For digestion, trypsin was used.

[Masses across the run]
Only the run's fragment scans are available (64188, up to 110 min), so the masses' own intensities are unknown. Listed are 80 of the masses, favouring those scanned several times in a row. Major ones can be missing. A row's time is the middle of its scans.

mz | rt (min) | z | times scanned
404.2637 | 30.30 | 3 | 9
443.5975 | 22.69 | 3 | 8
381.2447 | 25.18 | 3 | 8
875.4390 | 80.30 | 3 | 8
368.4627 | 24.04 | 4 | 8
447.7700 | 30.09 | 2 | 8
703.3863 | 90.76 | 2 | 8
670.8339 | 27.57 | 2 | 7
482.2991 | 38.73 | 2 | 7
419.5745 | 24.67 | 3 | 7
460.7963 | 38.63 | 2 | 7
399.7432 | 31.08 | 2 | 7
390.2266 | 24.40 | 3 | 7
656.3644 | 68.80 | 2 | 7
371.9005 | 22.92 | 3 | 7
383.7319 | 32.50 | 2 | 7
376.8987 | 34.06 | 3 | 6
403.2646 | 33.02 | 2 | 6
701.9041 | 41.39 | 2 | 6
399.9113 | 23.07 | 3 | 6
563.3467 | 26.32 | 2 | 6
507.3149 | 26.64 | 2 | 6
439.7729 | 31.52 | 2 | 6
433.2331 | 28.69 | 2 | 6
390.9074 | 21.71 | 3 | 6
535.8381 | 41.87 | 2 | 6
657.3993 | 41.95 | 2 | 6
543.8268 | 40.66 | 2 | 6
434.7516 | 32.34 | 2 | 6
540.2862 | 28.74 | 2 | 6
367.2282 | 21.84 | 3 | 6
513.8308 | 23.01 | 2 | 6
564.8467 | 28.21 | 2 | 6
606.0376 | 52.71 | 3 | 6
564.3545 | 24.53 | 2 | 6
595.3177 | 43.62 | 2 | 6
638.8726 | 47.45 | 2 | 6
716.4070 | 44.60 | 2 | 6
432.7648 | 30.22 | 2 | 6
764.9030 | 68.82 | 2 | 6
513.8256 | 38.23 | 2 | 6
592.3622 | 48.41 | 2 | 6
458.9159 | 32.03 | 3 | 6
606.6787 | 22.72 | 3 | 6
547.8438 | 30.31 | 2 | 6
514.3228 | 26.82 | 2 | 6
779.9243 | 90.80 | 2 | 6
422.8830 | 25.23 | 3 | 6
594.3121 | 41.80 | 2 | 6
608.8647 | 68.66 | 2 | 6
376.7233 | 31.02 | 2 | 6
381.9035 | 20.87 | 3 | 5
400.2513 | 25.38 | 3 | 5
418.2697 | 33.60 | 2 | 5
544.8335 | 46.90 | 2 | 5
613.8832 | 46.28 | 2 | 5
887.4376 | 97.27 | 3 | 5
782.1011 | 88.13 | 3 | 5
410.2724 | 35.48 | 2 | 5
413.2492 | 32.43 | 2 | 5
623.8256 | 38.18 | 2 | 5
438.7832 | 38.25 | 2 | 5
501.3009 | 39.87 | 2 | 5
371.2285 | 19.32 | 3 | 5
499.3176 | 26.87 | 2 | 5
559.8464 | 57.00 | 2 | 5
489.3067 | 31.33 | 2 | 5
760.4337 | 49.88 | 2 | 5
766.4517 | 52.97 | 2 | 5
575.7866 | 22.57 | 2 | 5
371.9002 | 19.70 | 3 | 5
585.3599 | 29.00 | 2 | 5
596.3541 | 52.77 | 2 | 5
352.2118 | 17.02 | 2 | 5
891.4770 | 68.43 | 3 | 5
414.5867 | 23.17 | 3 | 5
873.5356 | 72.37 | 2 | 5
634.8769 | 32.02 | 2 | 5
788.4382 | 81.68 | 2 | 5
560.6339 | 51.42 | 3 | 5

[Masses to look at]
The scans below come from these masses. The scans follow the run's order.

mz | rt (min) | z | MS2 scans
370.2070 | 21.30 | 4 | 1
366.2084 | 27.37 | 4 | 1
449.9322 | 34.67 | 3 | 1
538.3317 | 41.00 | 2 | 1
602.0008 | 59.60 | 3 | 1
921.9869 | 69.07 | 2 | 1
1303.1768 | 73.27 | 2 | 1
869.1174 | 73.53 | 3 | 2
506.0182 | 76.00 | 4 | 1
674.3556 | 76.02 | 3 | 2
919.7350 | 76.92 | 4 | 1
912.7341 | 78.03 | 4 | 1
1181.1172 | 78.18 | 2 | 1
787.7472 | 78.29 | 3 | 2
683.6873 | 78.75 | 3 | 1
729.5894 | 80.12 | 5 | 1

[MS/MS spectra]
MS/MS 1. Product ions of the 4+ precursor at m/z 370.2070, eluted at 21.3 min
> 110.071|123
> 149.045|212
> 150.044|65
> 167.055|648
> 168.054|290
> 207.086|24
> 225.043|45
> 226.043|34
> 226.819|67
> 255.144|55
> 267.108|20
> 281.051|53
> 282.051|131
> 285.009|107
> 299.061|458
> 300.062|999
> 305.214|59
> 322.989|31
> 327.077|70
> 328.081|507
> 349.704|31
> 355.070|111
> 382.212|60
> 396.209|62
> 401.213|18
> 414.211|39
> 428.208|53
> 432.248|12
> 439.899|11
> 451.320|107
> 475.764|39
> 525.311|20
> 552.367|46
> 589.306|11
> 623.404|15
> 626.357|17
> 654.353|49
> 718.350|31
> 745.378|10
Match: (+304.21)-M(+15.99)HEHATK(+304.21) (prob. 0.90)
Ions assigned: 110.071 is Imm-H; 305.214 is cleaved tag; 428.208 is b4^2; 451.320 is y1; 525.311 is b2-CH4SO; 552.367 is y2; 589.306 is b2; 623.404 is y3; 654.353 is b3-CH4SO; 718.350 is b3

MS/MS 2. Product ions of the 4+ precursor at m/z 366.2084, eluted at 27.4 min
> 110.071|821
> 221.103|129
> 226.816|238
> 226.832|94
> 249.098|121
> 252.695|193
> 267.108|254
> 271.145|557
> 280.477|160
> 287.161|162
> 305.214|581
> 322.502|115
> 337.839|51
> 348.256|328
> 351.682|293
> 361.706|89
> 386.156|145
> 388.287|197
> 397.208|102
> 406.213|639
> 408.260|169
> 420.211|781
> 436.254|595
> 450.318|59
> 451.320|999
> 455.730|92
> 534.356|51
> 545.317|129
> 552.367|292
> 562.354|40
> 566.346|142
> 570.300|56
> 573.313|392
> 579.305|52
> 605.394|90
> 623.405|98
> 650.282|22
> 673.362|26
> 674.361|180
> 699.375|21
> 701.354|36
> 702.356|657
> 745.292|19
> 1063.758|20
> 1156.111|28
Compared with scan 1, this peptide measures about 15.99 Da lighter. Shared peaks include that scan's y1, y2 and y3. Shifted by that mass, divided by the ion's charge: scan 1's b2 to 573.313, b3 to 702.356, b4^2 to 420.211.
Match: (+304.21)-MHEHATK(+304.21) (prob. 0.99)
Ions assigned: 110.071 is Imm-H; 249.098 is int(HE-H2O); 267.108 is int(HE); 280.477 is b4^3; 287.161 is b2^2; 305.214 is cleaved tag; 337.839 is b6^3; 351.682 is b3^2; 361.706 is p-H2O^4; 408.260 is a1; 420.211 is b4^2; 436.254 is b1; 451.320 is y1; 455.730 is b5^2; 534.356 is y2-H2O; 545.317 is a2; 552.367 is y2; 573.313 is b2; 605.394 is y3-H2O; 623.405 is y3; 674.361 is a3; 702.356 is b3

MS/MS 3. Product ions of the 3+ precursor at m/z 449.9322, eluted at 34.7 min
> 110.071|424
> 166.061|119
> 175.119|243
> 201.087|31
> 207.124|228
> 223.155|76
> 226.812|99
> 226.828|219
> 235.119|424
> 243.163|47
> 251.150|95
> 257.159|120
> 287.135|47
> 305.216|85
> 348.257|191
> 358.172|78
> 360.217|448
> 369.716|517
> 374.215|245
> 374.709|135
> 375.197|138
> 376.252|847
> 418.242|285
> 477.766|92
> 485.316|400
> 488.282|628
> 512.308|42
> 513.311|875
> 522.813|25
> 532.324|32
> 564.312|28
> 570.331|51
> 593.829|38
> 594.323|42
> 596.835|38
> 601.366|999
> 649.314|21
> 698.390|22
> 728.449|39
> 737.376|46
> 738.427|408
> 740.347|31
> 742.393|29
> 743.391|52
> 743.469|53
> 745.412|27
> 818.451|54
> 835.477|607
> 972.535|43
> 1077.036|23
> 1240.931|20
Match: (+304.21)-AHPHLLAER (prob. 0.99)
Ions assigned: 110.071 is Imm-H; 175.119 is y1; 201.087 is int(AE); 207.124 is int(HP-CO); 223.155 is int(HL-CO); 235.119 is int(HP); 251.150 is int(HL); 257.159 is b2^2; 287.135 is y2-NH3; 305.216 is cleaved tag; 348.257 is a1; 358.172 is y3-NH3; 369.716 is y6^2; 374.215 is b4^2; 375.197 is y3; 376.252 is b1; 418.242 is y7^2; 477.766 is y8-H2O^2; 485.316 is a2; 488.282 is y4; 513.311 is b2; 522.813 is b7^2; 532.324 is int(PHLLA); 601.366 is y5; 738.427 is y6; 818.451 is y7-NH3; 835.477 is y7; 972.535 is y8

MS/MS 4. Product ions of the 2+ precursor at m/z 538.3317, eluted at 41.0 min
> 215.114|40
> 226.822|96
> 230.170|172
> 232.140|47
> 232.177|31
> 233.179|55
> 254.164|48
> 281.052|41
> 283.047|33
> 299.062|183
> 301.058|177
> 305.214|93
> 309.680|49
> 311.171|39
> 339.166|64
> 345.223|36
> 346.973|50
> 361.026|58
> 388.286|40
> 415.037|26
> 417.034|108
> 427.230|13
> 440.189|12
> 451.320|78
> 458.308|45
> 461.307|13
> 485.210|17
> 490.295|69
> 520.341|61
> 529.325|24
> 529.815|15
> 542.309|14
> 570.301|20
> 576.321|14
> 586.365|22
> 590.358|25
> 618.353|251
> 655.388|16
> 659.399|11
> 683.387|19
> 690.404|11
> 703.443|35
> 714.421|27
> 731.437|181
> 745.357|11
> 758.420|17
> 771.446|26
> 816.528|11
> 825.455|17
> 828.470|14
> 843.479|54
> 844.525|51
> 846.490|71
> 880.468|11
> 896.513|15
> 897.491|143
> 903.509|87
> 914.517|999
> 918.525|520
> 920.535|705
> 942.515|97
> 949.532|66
Match: (+304.21)-GQQLIGR (prob. 0.80)
Ions assigned: 215.114 is y2-NH3; 232.140 is y2; 305.214 is cleaved tag; 345.223 is y3; 458.308 is y4; 490.295 is b2; 529.325 is p-H2O^2; 529.815 is p-NH3^2; 586.365 is y5; 590.358 is a3; 618.353 is b3; 703.443 is a4; 714.421 is y6; 731.437 is b4; 816.528 is a5; 844.525 is b5

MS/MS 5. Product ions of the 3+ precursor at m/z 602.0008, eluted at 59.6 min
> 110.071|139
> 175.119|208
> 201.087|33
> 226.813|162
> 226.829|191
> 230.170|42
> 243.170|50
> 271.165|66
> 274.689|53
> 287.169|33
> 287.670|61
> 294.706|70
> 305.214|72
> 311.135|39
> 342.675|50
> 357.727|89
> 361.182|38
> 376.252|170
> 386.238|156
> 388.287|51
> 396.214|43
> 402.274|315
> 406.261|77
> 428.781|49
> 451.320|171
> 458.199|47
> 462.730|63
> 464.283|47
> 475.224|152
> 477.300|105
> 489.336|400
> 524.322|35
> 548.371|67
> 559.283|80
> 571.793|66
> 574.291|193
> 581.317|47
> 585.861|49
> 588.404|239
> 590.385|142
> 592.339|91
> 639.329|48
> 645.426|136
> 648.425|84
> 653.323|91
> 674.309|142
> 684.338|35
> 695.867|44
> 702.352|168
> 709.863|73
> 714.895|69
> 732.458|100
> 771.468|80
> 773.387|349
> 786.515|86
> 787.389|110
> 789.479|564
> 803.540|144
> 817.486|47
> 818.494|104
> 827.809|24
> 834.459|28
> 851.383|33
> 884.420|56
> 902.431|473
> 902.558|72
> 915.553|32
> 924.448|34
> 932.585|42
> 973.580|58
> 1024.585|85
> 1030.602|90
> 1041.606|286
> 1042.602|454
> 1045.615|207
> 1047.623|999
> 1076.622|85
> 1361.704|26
Match: (+304.21)-ALVGSGIEAQVNGER (prob. 0.99)
Ions assigned: 175.119 is y1; 305.214 is cleaved tag; 342.675 is y6-H2O^2; 361.182 is y3; 376.252 is b1; 458.199 is y4-NH3; 475.224 is y4; 489.336 is b2; 574.291 is y5; 588.404 is b3; 645.426 is b4; 684.338 is y6-H2O; 702.352 is y6; 732.458 is b5; 771.468 is b6-H2O; 773.387 is y7; 789.479 is b6; 884.420 is y8-H2O; 902.431 is y8; 902.558 is b7

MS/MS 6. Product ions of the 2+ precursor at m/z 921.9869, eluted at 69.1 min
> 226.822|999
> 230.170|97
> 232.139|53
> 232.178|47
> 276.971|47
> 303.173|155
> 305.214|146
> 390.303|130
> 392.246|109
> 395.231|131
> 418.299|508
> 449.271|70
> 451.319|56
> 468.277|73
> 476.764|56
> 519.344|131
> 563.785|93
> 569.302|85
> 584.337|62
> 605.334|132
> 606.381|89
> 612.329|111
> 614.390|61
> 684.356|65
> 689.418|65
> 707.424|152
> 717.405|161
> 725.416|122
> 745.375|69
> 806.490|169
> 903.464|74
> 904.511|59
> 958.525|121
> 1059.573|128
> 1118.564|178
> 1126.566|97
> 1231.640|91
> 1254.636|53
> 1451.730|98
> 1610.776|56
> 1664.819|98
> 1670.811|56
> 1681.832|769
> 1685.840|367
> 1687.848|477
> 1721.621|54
Match: (+304.21)-SGYISQGEQLMIGR (prob. 0.99)
Ions assigned: 232.139 is y2; 305.214 is cleaved tag; 392.246 is b1; 449.271 is b2; 584.337 is a3; 612.329 is b3; 717.405 is y6; 725.416 is b4; 903.464 is y8; 1118.564 is y10; 1126.566 is b8; 1231.640 is y11; 1254.636 is b9; 1451.730 is y13

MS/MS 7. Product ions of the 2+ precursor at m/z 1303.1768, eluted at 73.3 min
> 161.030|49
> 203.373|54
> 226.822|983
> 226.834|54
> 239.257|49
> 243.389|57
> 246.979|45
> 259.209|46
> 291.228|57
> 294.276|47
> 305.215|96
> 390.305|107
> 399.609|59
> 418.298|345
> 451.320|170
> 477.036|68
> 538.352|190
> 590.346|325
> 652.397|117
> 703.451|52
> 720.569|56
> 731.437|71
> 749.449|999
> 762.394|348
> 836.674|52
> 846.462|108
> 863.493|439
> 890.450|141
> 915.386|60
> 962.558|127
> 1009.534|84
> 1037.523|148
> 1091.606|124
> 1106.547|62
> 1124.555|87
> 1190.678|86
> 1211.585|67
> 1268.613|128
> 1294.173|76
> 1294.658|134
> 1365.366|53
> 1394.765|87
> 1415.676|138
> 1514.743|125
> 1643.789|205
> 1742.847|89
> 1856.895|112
Match: (+304.21)-IGDGDQFSSGFVEVNPNSK(+304.21) (prob. 0.99)
Ions assigned: 305.215 is cleaved tag; 390.305 is a1; 418.298 is b1; 451.320 is y1; 538.352 is y2; 590.346 is b3; 652.397 is y3; 731.437 is y4-H2O; 749.449 is y4; 762.394 is b5; 846.462 is y5-NH3; 863.493 is y5; 890.450 is b6; 962.558 is y6; 1009.534 is a7; 1037.523 is b7; 1091.606 is y7; 1106.547 is b8-H2O; 1124.555 is b8; 1190.678 is y8; 1211.585 is b9; 1268.613 is b10; 1294.173 is p-H2O^2; 1294.658 is p-NH3^2; 1394.765 is y10; 1415.676 is b11; 1514.743 is b12; 1643.789 is b13; 1742.847 is b14; 1856.895 is b15

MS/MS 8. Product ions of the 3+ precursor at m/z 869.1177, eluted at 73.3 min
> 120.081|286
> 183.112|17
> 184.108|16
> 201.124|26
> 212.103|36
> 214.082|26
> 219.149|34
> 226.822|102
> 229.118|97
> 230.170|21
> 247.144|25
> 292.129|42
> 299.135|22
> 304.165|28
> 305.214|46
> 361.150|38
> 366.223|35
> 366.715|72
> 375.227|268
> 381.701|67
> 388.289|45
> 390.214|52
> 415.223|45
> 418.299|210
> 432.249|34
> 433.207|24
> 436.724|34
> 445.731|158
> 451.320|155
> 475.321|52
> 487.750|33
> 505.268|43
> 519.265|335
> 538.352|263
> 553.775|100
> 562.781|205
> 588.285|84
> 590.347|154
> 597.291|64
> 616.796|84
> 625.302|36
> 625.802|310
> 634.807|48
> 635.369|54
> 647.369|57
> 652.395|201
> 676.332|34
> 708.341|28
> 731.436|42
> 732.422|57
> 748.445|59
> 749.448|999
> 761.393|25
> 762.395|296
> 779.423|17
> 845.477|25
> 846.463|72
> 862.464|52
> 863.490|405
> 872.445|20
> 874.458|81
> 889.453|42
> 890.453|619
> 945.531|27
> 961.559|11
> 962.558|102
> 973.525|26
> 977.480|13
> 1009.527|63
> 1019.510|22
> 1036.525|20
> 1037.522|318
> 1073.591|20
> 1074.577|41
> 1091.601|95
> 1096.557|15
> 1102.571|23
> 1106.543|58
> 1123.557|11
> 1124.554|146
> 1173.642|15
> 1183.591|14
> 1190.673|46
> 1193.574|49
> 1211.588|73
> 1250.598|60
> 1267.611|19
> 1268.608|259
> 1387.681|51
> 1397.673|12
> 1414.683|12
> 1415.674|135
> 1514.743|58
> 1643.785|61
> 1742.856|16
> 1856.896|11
The same neutral mass as scan 7, at another charge and at about the same time. Recurring here: scan 7's y1, y2, y3, y4, y5, y6, y7 and y8.
Match: (+304.21)-IGDGDQFSSGFVEVNPNSK(+304.21) (prob. 0.99)
Ions assigned: 120.081 is Imm-F; 184.108 is int(NP-CO); 201.124 is int(VE-CO); 212.103 is int(NP); 219.149 is int(FV-CO); 229.118 is int(VE); 247.144 is int(FV); 292.129 is int(SGF); 299.135 is int(PNS); 304.165 is int(GFV); 305.214 is cleaved tag; 366.223 is y4-H2O^2; 366.715 is y4-NH3^2; 375.227 is y4^2; 418.299 is b1; 432.249 is y5^2; 433.207 is int(GFVE); 451.320 is y1; 475.321 is b2; 538.352 is y2; 590.347 is b3; 635.369 is y3-NH3; 647.369 is b4; 652.395 is y3; 731.436 is y4-H2O; 732.422 is y4-NH3; 749.448 is y4; 762.395 is b5; 845.477 is y5-H2O; 846.463 is y5-NH3; 862.464 is a6; 863.490 is y5; 872.445 is b6-H2O; 890.453 is b6; 945.531 is y6-NH3; 962.558 is y6; 1009.527 is a7; 1019.510 is b7-H2O; 1037.522 is b7; 1073.591 is y7-H2O; 1074.577 is y7-NH3; 1091.601 is y7; 1096.557 is a8; 1106.543 is b8-H2O; 1124.554 is b8; 1173.642 is y8-NH3; 1183.591 is a9; 1190.673 is y8; 1193.574 is b9-H2O; 1211.588 is b9; 1250.598 is b10-H2O; 1268.608 is b10; 1387.681 is a11; 1397.673 is b11-H2O; 1415.674 is b11; 1514.743 is b12; 1643.785 is b13; 1742.856 is b14; 1856.896 is b15

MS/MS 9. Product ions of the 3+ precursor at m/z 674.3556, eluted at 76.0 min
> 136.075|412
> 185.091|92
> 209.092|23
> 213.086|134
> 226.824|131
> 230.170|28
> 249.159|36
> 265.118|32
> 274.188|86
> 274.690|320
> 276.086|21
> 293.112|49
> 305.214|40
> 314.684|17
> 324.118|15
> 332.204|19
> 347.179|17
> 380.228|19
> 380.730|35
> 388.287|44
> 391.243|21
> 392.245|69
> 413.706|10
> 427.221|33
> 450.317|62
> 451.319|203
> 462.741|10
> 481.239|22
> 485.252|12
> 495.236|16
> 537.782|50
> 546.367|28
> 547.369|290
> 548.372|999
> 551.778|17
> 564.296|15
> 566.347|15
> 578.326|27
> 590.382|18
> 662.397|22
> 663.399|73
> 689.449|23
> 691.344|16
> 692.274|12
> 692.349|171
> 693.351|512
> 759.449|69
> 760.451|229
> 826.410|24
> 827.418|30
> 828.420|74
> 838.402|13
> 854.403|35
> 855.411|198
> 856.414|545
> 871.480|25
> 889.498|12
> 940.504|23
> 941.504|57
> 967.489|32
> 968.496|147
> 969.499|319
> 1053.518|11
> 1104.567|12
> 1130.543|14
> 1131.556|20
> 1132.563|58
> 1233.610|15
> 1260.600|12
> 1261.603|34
Match: (+304.21)-SWDYLYEPDPK(+304.21) (prob. 0.99)
Ions assigned: 136.075 is Imm-Y; 185.091 is int(PD-CO); 213.086 is int(PD); 265.118 is int(YE-CO); 274.690 is y2^2; 293.112 is int(YE); 305.214 is cleaved tag; 332.204 is y3^2; 380.730 is y4^2; 392.245 is b1; 451.319 is y1; 548.372 is y2; 578.326 is b2; 663.399 is y3; 693.351 is b3; 760.451 is y4; 828.420 is a4; 838.402 is b4-H2O; 856.414 is b4; 871.480 is y5-H2O; 889.498 is y5; 941.504 is a5; 969.499 is b5; 1104.567 is a6; 1132.563 is b6; 1233.610 is a7; 1261.603 is b7

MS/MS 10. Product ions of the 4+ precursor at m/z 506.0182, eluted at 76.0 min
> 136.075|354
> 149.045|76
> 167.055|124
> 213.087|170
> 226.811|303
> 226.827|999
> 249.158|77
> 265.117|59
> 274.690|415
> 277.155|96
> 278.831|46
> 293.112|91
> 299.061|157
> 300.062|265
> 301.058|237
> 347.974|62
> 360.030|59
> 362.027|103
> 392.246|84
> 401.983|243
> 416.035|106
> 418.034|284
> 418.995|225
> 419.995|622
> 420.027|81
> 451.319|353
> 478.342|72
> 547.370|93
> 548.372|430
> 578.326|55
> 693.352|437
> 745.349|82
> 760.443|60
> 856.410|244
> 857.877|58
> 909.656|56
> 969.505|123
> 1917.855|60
Same neutral mass as scan 9, at another charge and at about the same time. The peaks in common include scan 9's b1, b2, b3, b4, b5, y1, y2 and y2^2.
Match: (+304.21)-SWDYLYEPDPK(+304.21) (prob. 0.99)
Ions assigned: 136.075 is Imm-Y; 274.690 is y2^2; 392.246 is b1; 451.319 is y1; 548.372 is y2; 578.326 is b2; 693.352 is b3; 856.410 is b4; 969.505 is b5

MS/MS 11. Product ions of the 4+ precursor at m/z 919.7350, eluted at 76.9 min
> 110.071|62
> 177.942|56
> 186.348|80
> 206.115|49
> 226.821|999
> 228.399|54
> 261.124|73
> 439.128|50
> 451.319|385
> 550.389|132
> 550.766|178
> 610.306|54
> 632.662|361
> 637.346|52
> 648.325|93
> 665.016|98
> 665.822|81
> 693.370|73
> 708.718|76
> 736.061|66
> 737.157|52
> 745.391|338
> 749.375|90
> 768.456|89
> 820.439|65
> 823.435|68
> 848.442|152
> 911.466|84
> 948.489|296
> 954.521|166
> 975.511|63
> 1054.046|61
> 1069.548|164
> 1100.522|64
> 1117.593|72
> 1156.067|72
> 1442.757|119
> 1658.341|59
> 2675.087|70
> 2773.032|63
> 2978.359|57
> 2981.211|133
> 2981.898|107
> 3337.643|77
Match: (+304.21)-NNDTVHDFTK(+304.21)DPIQPYIDGEW(+31.99)VK(+304.21) (prob. 0.90)
Ions assigned: 110.071 is Imm-H; 261.124 is int(PY); 451.319 is y1; 550.389 is y2; 550.766 is b7^2; 632.662 is b11^3; 648.325 is b3; 665.016 is b12^3; 665.822 is b9-H2O^2; 745.391 is b14^3; 749.375 is b4; 768.456 is y3; 848.442 is b5; 948.489 is b11^2; 954.521 is y5; 1069.548 is y6; 1100.522 is b7; 1117.593 is b14^2; 1442.757 is y9

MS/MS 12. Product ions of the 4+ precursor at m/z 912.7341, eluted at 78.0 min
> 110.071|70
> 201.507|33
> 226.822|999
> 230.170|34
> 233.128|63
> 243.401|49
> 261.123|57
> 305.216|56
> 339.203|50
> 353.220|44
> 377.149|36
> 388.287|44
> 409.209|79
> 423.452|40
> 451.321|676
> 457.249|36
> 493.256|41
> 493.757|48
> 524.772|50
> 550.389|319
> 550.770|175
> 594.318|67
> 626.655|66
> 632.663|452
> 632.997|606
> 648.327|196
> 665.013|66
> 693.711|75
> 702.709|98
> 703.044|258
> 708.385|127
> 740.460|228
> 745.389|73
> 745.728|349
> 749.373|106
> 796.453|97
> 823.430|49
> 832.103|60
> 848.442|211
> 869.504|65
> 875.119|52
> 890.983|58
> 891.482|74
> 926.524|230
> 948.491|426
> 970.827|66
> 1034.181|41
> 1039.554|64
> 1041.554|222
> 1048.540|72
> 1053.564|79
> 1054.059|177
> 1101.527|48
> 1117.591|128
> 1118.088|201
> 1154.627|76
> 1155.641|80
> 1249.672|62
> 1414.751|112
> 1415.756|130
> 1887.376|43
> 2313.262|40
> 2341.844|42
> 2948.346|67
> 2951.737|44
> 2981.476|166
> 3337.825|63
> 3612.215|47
Compared with scan 11, this peptide measures about 28.00 Da lighter. Shared peaks include scan 11's b7^2, b11^2, b11^3, b12^3, b14^2, b14^3, y1 and y2. Moved by the same mass: scan 11's y3 to 740.460, y5 to 926.524, y6 to 1041.554, y9 to 1414.751.
Match: (+304.21)-NNDTVHDFTK(+304.21)DPIQPYIDGEW(+3.99)VK(+304.21) (prob. 0.90)
Ions assigned: 110.071 is Imm-H; 233.128 is int(PY-CO); 261.123 is int(PY); 305.216 is cleaved tag; 339.203 is int(PIQ); 451.321 is y1; 493.256 is b6^2; 493.757 is b6^2 M+1; 550.389 is y2; 550.770 is b7^2; 594.318 is b10^3; 632.663 is b11^3; 632.997 is b11^3 M+1; 648.327 is b3; 665.013 is b12^3; 702.709 is b13^3; 740.460 is y3; 745.389 is b14^3; 749.373 is b4; 796.453 is int(DFTK(+304.21)); 832.103 is b16^3; 848.442 is b5; 869.504 is y4; 890.983 is b10^2; 891.482 is b10^2 M+1; 926.524 is y5; 948.491 is b11^2; 1041.554 is y6; 1053.564 is b13^2; 1054.059 is b13^2 M+1; 1117.591 is b14^2; 1118.088 is b14^2 M+1; 1154.627 is y7; 1414.751 is y9; 1415.756 is y9 M+1

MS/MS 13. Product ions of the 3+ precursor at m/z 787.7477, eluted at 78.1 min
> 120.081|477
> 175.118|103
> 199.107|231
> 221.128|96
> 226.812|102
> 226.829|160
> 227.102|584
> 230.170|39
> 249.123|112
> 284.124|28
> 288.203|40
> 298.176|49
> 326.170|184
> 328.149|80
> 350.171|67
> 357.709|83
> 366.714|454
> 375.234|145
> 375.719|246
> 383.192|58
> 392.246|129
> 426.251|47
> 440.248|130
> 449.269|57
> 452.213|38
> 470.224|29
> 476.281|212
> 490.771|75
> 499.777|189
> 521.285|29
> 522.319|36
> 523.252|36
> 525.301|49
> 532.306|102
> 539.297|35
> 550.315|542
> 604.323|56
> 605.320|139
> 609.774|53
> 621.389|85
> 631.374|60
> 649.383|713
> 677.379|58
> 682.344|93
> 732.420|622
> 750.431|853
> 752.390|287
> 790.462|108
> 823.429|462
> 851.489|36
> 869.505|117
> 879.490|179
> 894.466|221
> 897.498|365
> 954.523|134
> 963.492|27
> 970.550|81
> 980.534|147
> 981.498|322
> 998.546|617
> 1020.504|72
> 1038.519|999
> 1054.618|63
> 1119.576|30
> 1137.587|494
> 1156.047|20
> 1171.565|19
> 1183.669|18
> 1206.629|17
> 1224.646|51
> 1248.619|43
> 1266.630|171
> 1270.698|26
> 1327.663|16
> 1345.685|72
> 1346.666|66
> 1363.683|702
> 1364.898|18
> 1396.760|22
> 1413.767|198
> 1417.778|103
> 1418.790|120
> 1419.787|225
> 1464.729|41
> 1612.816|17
Match: (+304.21)-SGTVTFTPEVGSAAFETSLR (prob. 0.99)
Ions assigned: 120.081 is Imm-F; 175.118 is y1; 199.107 is int(TP); 221.128 is int(TF-CO); 227.102 is int(PE); 249.123 is int(TF); 288.203 is y2; 326.170 is int(PEV); 328.149 is int(TPE); 350.171 is int(TFT); 375.234 is y3; 383.192 is int(PEVG); 392.246 is b1; 449.269 is b2; 470.224 is int(PEVGS); 476.281 is y4; 522.319 is a3; 532.306 is b3-H2O; 550.315 is b3; 605.320 is y5; 621.389 is a4; 631.374 is b4-H2O; 649.383 is b4; 682.344 is y13^2; 732.420 is b5-H2O; 750.431 is b5; 752.390 is y6; 823.429 is y7; 869.505 is a6; 879.490 is b6-H2O; 894.466 is y8; 897.498 is b6; 963.492 is y9-H2O; 970.550 is a7; 980.534 is b7-H2O; 981.498 is y9; 998.546 is b7; 1020.504 is y10-H2O; 1038.519 is y10; 1119.576 is y11-H2O; 1137.587 is y11; 1206.629 is b9-H2O; 1224.646 is b9; 1248.619 is y12-H2O; 1266.630 is y12; 1346.666 is y13-NH3; 1363.683 is y13; 1464.729 is y14
Further peaks fit a co-eluting peptide: (+304.21)-SEGVLPAIESLR (2+, m/z 787.96): 521.285 is b2; 677.379 is b4; 790.462 is b5; 1054.618 is y10; 1183.669 is y11

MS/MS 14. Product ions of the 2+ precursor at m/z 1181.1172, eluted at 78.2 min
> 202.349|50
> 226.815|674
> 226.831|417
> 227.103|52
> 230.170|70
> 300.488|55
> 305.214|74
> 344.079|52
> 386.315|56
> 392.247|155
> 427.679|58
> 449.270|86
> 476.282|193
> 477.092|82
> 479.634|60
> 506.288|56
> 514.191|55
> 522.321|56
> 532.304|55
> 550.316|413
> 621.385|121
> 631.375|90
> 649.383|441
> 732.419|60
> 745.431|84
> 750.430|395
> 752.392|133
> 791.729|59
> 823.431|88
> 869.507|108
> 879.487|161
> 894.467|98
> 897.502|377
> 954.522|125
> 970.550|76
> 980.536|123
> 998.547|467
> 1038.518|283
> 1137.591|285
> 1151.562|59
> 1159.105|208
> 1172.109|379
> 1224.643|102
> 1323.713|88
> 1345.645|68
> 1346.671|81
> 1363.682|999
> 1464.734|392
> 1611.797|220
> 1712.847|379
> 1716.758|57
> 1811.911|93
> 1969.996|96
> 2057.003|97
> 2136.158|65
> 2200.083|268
The same neutral mass as scan 13, at another charge and at about the same time. Shared peaks include that scan's y4, y6, y7, y8, y10, y11, y13 and y14.
Match: (+304.21)-SGTVTFTPEVGSAAFETSLR (prob. 0.99)
Ions assigned: 227.103 is int(PE); 305.214 is cleaved tag; 392.247 is b1; 449.270 is b2; 476.282 is y4; 522.321 is a3; 532.304 is b3-H2O; 550.316 is b3; 621.385 is a4; 631.375 is b4-H2O; 649.383 is b4; 732.419 is b5-H2O; 750.430 is b5; 752.392 is y6; 823.431 is y7; 869.507 is a6; 879.487 is b6-H2O; 894.467 is y8; 897.502 is b6; 970.550 is a7; 980.536 is b7-H2O; 998.547 is b7; 1038.518 is y10; 1137.591 is y11; 1172.109 is p-H2O^2; 1224.643 is b9; 1323.713 is b10; 1363.682 is y13; 1464.734 is y14; 1611.797 is y15; 1712.847 is y16; 1811.911 is y17; 1969.996 is y19

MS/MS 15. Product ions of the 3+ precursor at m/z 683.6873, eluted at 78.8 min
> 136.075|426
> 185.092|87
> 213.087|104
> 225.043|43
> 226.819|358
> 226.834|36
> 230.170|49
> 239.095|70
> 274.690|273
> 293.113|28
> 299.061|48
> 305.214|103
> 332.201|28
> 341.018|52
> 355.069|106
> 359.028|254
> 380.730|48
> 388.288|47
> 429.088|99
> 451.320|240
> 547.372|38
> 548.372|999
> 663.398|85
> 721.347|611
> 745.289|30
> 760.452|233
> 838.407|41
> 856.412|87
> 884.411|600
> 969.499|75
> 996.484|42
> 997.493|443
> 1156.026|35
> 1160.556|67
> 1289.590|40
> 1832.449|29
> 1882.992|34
Relative to scan 9, this peptide measures about 28.00 Da heavier. Recurring here: scan 9's y1, y2, y2^2, y3, y3^2, y4 and y4^2. Shifted by that mass: scan 9's b3 to 721.347, b4 to 884.411, b5 to 997.493, b6 to 1160.556, b7 to 1289.590.
Match: (+304.21)-S(+27.99)WDYLYEPDPK(+304.21) (prob. 0.85)
Ions assigned: 136.075 is Imm-Y; 185.092 is int(PD-CO); 213.087 is int(PD); 274.690 is y2^2; 293.113 is int(YE); 305.214 is cleaved tag; 332.201 is y3^2; 380.730 is y4^2; 451.320 is y1; 548.372 is y2; 663.398 is y3; 721.347 is b3; 760.452 is y4; 856.412 is a4; 884.411 is b4; 969.499 is a5; 997.493 is b5; 1160.556 is b6; 1289.590 is b7

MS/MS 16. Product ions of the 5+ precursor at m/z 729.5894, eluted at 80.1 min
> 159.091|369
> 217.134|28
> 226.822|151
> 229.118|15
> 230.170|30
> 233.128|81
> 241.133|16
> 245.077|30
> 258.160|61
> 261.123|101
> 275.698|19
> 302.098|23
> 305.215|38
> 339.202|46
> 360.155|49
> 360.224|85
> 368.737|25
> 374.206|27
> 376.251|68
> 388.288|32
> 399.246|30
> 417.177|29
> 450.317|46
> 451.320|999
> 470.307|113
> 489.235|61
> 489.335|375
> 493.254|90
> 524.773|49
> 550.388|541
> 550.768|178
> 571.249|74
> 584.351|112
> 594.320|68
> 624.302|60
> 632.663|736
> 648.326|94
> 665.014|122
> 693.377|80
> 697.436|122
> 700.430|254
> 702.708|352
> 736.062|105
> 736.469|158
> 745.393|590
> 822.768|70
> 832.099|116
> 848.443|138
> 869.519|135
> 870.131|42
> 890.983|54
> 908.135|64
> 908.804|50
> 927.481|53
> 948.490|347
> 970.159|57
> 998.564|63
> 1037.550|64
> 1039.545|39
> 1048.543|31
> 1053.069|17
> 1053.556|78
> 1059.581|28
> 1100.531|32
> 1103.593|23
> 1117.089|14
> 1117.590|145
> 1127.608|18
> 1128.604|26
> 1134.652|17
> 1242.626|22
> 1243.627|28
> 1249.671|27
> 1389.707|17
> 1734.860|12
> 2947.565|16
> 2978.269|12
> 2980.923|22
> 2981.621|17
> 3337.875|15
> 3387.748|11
Relative to scan 12, the neutral mass is about 4.00 Da lighter. Recurring here: scan 12's b12^3, b13^2, b13^3, b14^2, b14^3, b16^3, y1 and y2. Shifted by that mass: scan 12's y3 to 736.469, y6 to 1037.550.
Match: (+304.21)-NNDTVHDFTK(+304.21)DPIQPYIDGEWVK(+304.21) (prob. 0.99)
Ions assigned: 159.091 is Imm-W; 229.118 is int(ID); 233.128 is int(PY-CO); 261.123 is int(PY); 275.698 is y2^2; 302.098 is int(DGE); 305.215 is cleaved tag; 339.202 is int(PIQ); 360.224 is y3-NH3^2; 368.737 is y3^2; 374.206 is int(PYI); 451.320 is y1; 489.235 is int(PYID); 493.254 is b6^2; 550.388 is y2; 550.768 is b7^2; 594.320 is b10^3; 624.302 is b8^2; 632.663 is b11^3; 648.326 is b3; 665.014 is b12^3; 702.708 is b13^3; 736.469 is y3; 745.393 is b14^3; 832.099 is b16^3; 848.443 is b5; 890.983 is b10^2; 908.135 is b18^3; 948.490 is b11^2; 970.159 is b20^3; 1037.550 is y6; 1053.556 is b13^2; 1100.531 is b7; 1117.590 is b14^2
Further peaks fit a co-eluting peptide: (+304.21)-ALPGGPFDEETALNPVVR (3+, m/z 729.40): 470.307 is y4; 489.335 is b2; 584.351 is y5; 697.436 is y6; 700.430 is b5; 869.519 is y8; 998.564 is y9; 1059.581 is b8; 1127.608 is y10; 1242.626 is y11; 1389.707 is y12

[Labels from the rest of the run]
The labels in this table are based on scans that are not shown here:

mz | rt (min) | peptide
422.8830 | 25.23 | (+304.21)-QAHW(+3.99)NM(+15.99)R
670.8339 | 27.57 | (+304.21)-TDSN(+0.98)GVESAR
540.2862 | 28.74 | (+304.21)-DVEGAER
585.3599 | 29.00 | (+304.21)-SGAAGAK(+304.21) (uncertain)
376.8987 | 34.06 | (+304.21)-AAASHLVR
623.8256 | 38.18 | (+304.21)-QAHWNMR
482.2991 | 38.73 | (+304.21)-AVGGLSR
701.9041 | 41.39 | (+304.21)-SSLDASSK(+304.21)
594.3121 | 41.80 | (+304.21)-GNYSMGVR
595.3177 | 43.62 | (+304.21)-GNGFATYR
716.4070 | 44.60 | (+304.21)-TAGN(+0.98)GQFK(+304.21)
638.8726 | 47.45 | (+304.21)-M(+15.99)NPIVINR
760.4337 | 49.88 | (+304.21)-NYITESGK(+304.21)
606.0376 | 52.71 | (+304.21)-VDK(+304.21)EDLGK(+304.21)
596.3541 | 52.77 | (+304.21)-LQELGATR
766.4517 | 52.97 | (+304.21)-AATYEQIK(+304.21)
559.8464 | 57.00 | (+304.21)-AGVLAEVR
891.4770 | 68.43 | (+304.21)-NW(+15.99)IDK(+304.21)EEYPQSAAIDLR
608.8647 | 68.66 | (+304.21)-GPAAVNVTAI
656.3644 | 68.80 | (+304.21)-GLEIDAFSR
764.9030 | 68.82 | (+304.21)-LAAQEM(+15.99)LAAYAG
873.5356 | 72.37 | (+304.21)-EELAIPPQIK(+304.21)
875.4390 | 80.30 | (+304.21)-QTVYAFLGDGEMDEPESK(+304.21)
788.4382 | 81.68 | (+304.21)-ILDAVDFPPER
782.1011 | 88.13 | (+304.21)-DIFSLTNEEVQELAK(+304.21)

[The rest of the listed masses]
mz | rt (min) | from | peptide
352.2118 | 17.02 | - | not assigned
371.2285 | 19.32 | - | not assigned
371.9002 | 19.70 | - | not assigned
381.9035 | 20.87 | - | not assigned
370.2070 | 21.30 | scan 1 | (+304.21)-M(+15.99)HEHATK(+304.21)
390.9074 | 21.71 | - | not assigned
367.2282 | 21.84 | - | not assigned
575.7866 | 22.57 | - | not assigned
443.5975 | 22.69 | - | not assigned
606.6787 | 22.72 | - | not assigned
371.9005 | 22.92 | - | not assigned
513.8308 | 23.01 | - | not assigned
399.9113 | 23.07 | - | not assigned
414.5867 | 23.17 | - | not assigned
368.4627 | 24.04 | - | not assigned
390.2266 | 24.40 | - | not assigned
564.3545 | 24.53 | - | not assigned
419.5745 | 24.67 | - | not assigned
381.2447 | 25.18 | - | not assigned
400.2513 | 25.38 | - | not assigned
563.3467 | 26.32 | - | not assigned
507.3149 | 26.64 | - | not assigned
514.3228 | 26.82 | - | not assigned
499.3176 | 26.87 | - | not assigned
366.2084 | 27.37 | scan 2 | (+304.21)-MHEHATK(+304.21)
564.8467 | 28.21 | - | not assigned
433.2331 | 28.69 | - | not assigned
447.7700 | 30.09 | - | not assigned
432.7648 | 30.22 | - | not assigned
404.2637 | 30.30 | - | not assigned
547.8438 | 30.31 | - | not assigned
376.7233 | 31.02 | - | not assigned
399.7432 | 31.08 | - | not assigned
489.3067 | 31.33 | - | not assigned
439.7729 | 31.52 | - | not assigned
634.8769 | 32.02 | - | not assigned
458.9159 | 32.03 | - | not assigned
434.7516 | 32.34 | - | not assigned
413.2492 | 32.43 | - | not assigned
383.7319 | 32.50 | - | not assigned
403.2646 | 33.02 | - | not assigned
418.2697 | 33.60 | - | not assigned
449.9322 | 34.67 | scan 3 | (+304.21)-AHPHLLAER
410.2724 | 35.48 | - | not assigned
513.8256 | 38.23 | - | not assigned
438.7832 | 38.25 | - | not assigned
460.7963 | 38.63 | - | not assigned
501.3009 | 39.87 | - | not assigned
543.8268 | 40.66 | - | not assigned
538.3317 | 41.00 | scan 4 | (+304.21)-GQQLIGR (uncertain)
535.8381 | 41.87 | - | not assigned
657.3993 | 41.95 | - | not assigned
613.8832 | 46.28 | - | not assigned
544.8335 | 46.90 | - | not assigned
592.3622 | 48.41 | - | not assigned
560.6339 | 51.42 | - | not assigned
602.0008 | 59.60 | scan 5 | (+304.21)-ALVGSGIEAQVNGER
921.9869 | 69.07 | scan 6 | (+304.21)-SGYISQGEQLMIGR
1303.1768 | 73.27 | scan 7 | (+304.21)-IGDGDQFSSGFVEVNPNSK(+304.21)
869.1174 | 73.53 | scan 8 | (+304.21)-IGDGDQFSSGFVEVNPNSK(+304.21)
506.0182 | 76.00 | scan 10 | (+304.21)-SWDYLYEPDPK(+304.21)
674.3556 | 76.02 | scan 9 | (+304.21)-SWDYLYEPDPK(+304.21)
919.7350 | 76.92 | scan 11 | (+304.21)-NNDTVHDFTK(+304.21)DPIQPYIDGEW(+31.99)VK(+304.21)
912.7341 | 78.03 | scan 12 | (+304.21)-NNDTVHDFTK(+304.21)DPIQPYIDGEW(+3.99)VK(+304.21)
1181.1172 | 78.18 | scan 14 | (+304.21)-SGTVTFTPEVGSAAFETSLR
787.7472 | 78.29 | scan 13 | (+304.21)-SGTVTFTPEVGSAAFETSLR
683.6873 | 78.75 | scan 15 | (+304.21)-S(+27.99)WDYLYEPDPK(+304.21)
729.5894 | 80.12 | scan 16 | (+304.21)-NNDTVHDFTK(+304.21)DPIQPYIDGEWVK(+304.21)
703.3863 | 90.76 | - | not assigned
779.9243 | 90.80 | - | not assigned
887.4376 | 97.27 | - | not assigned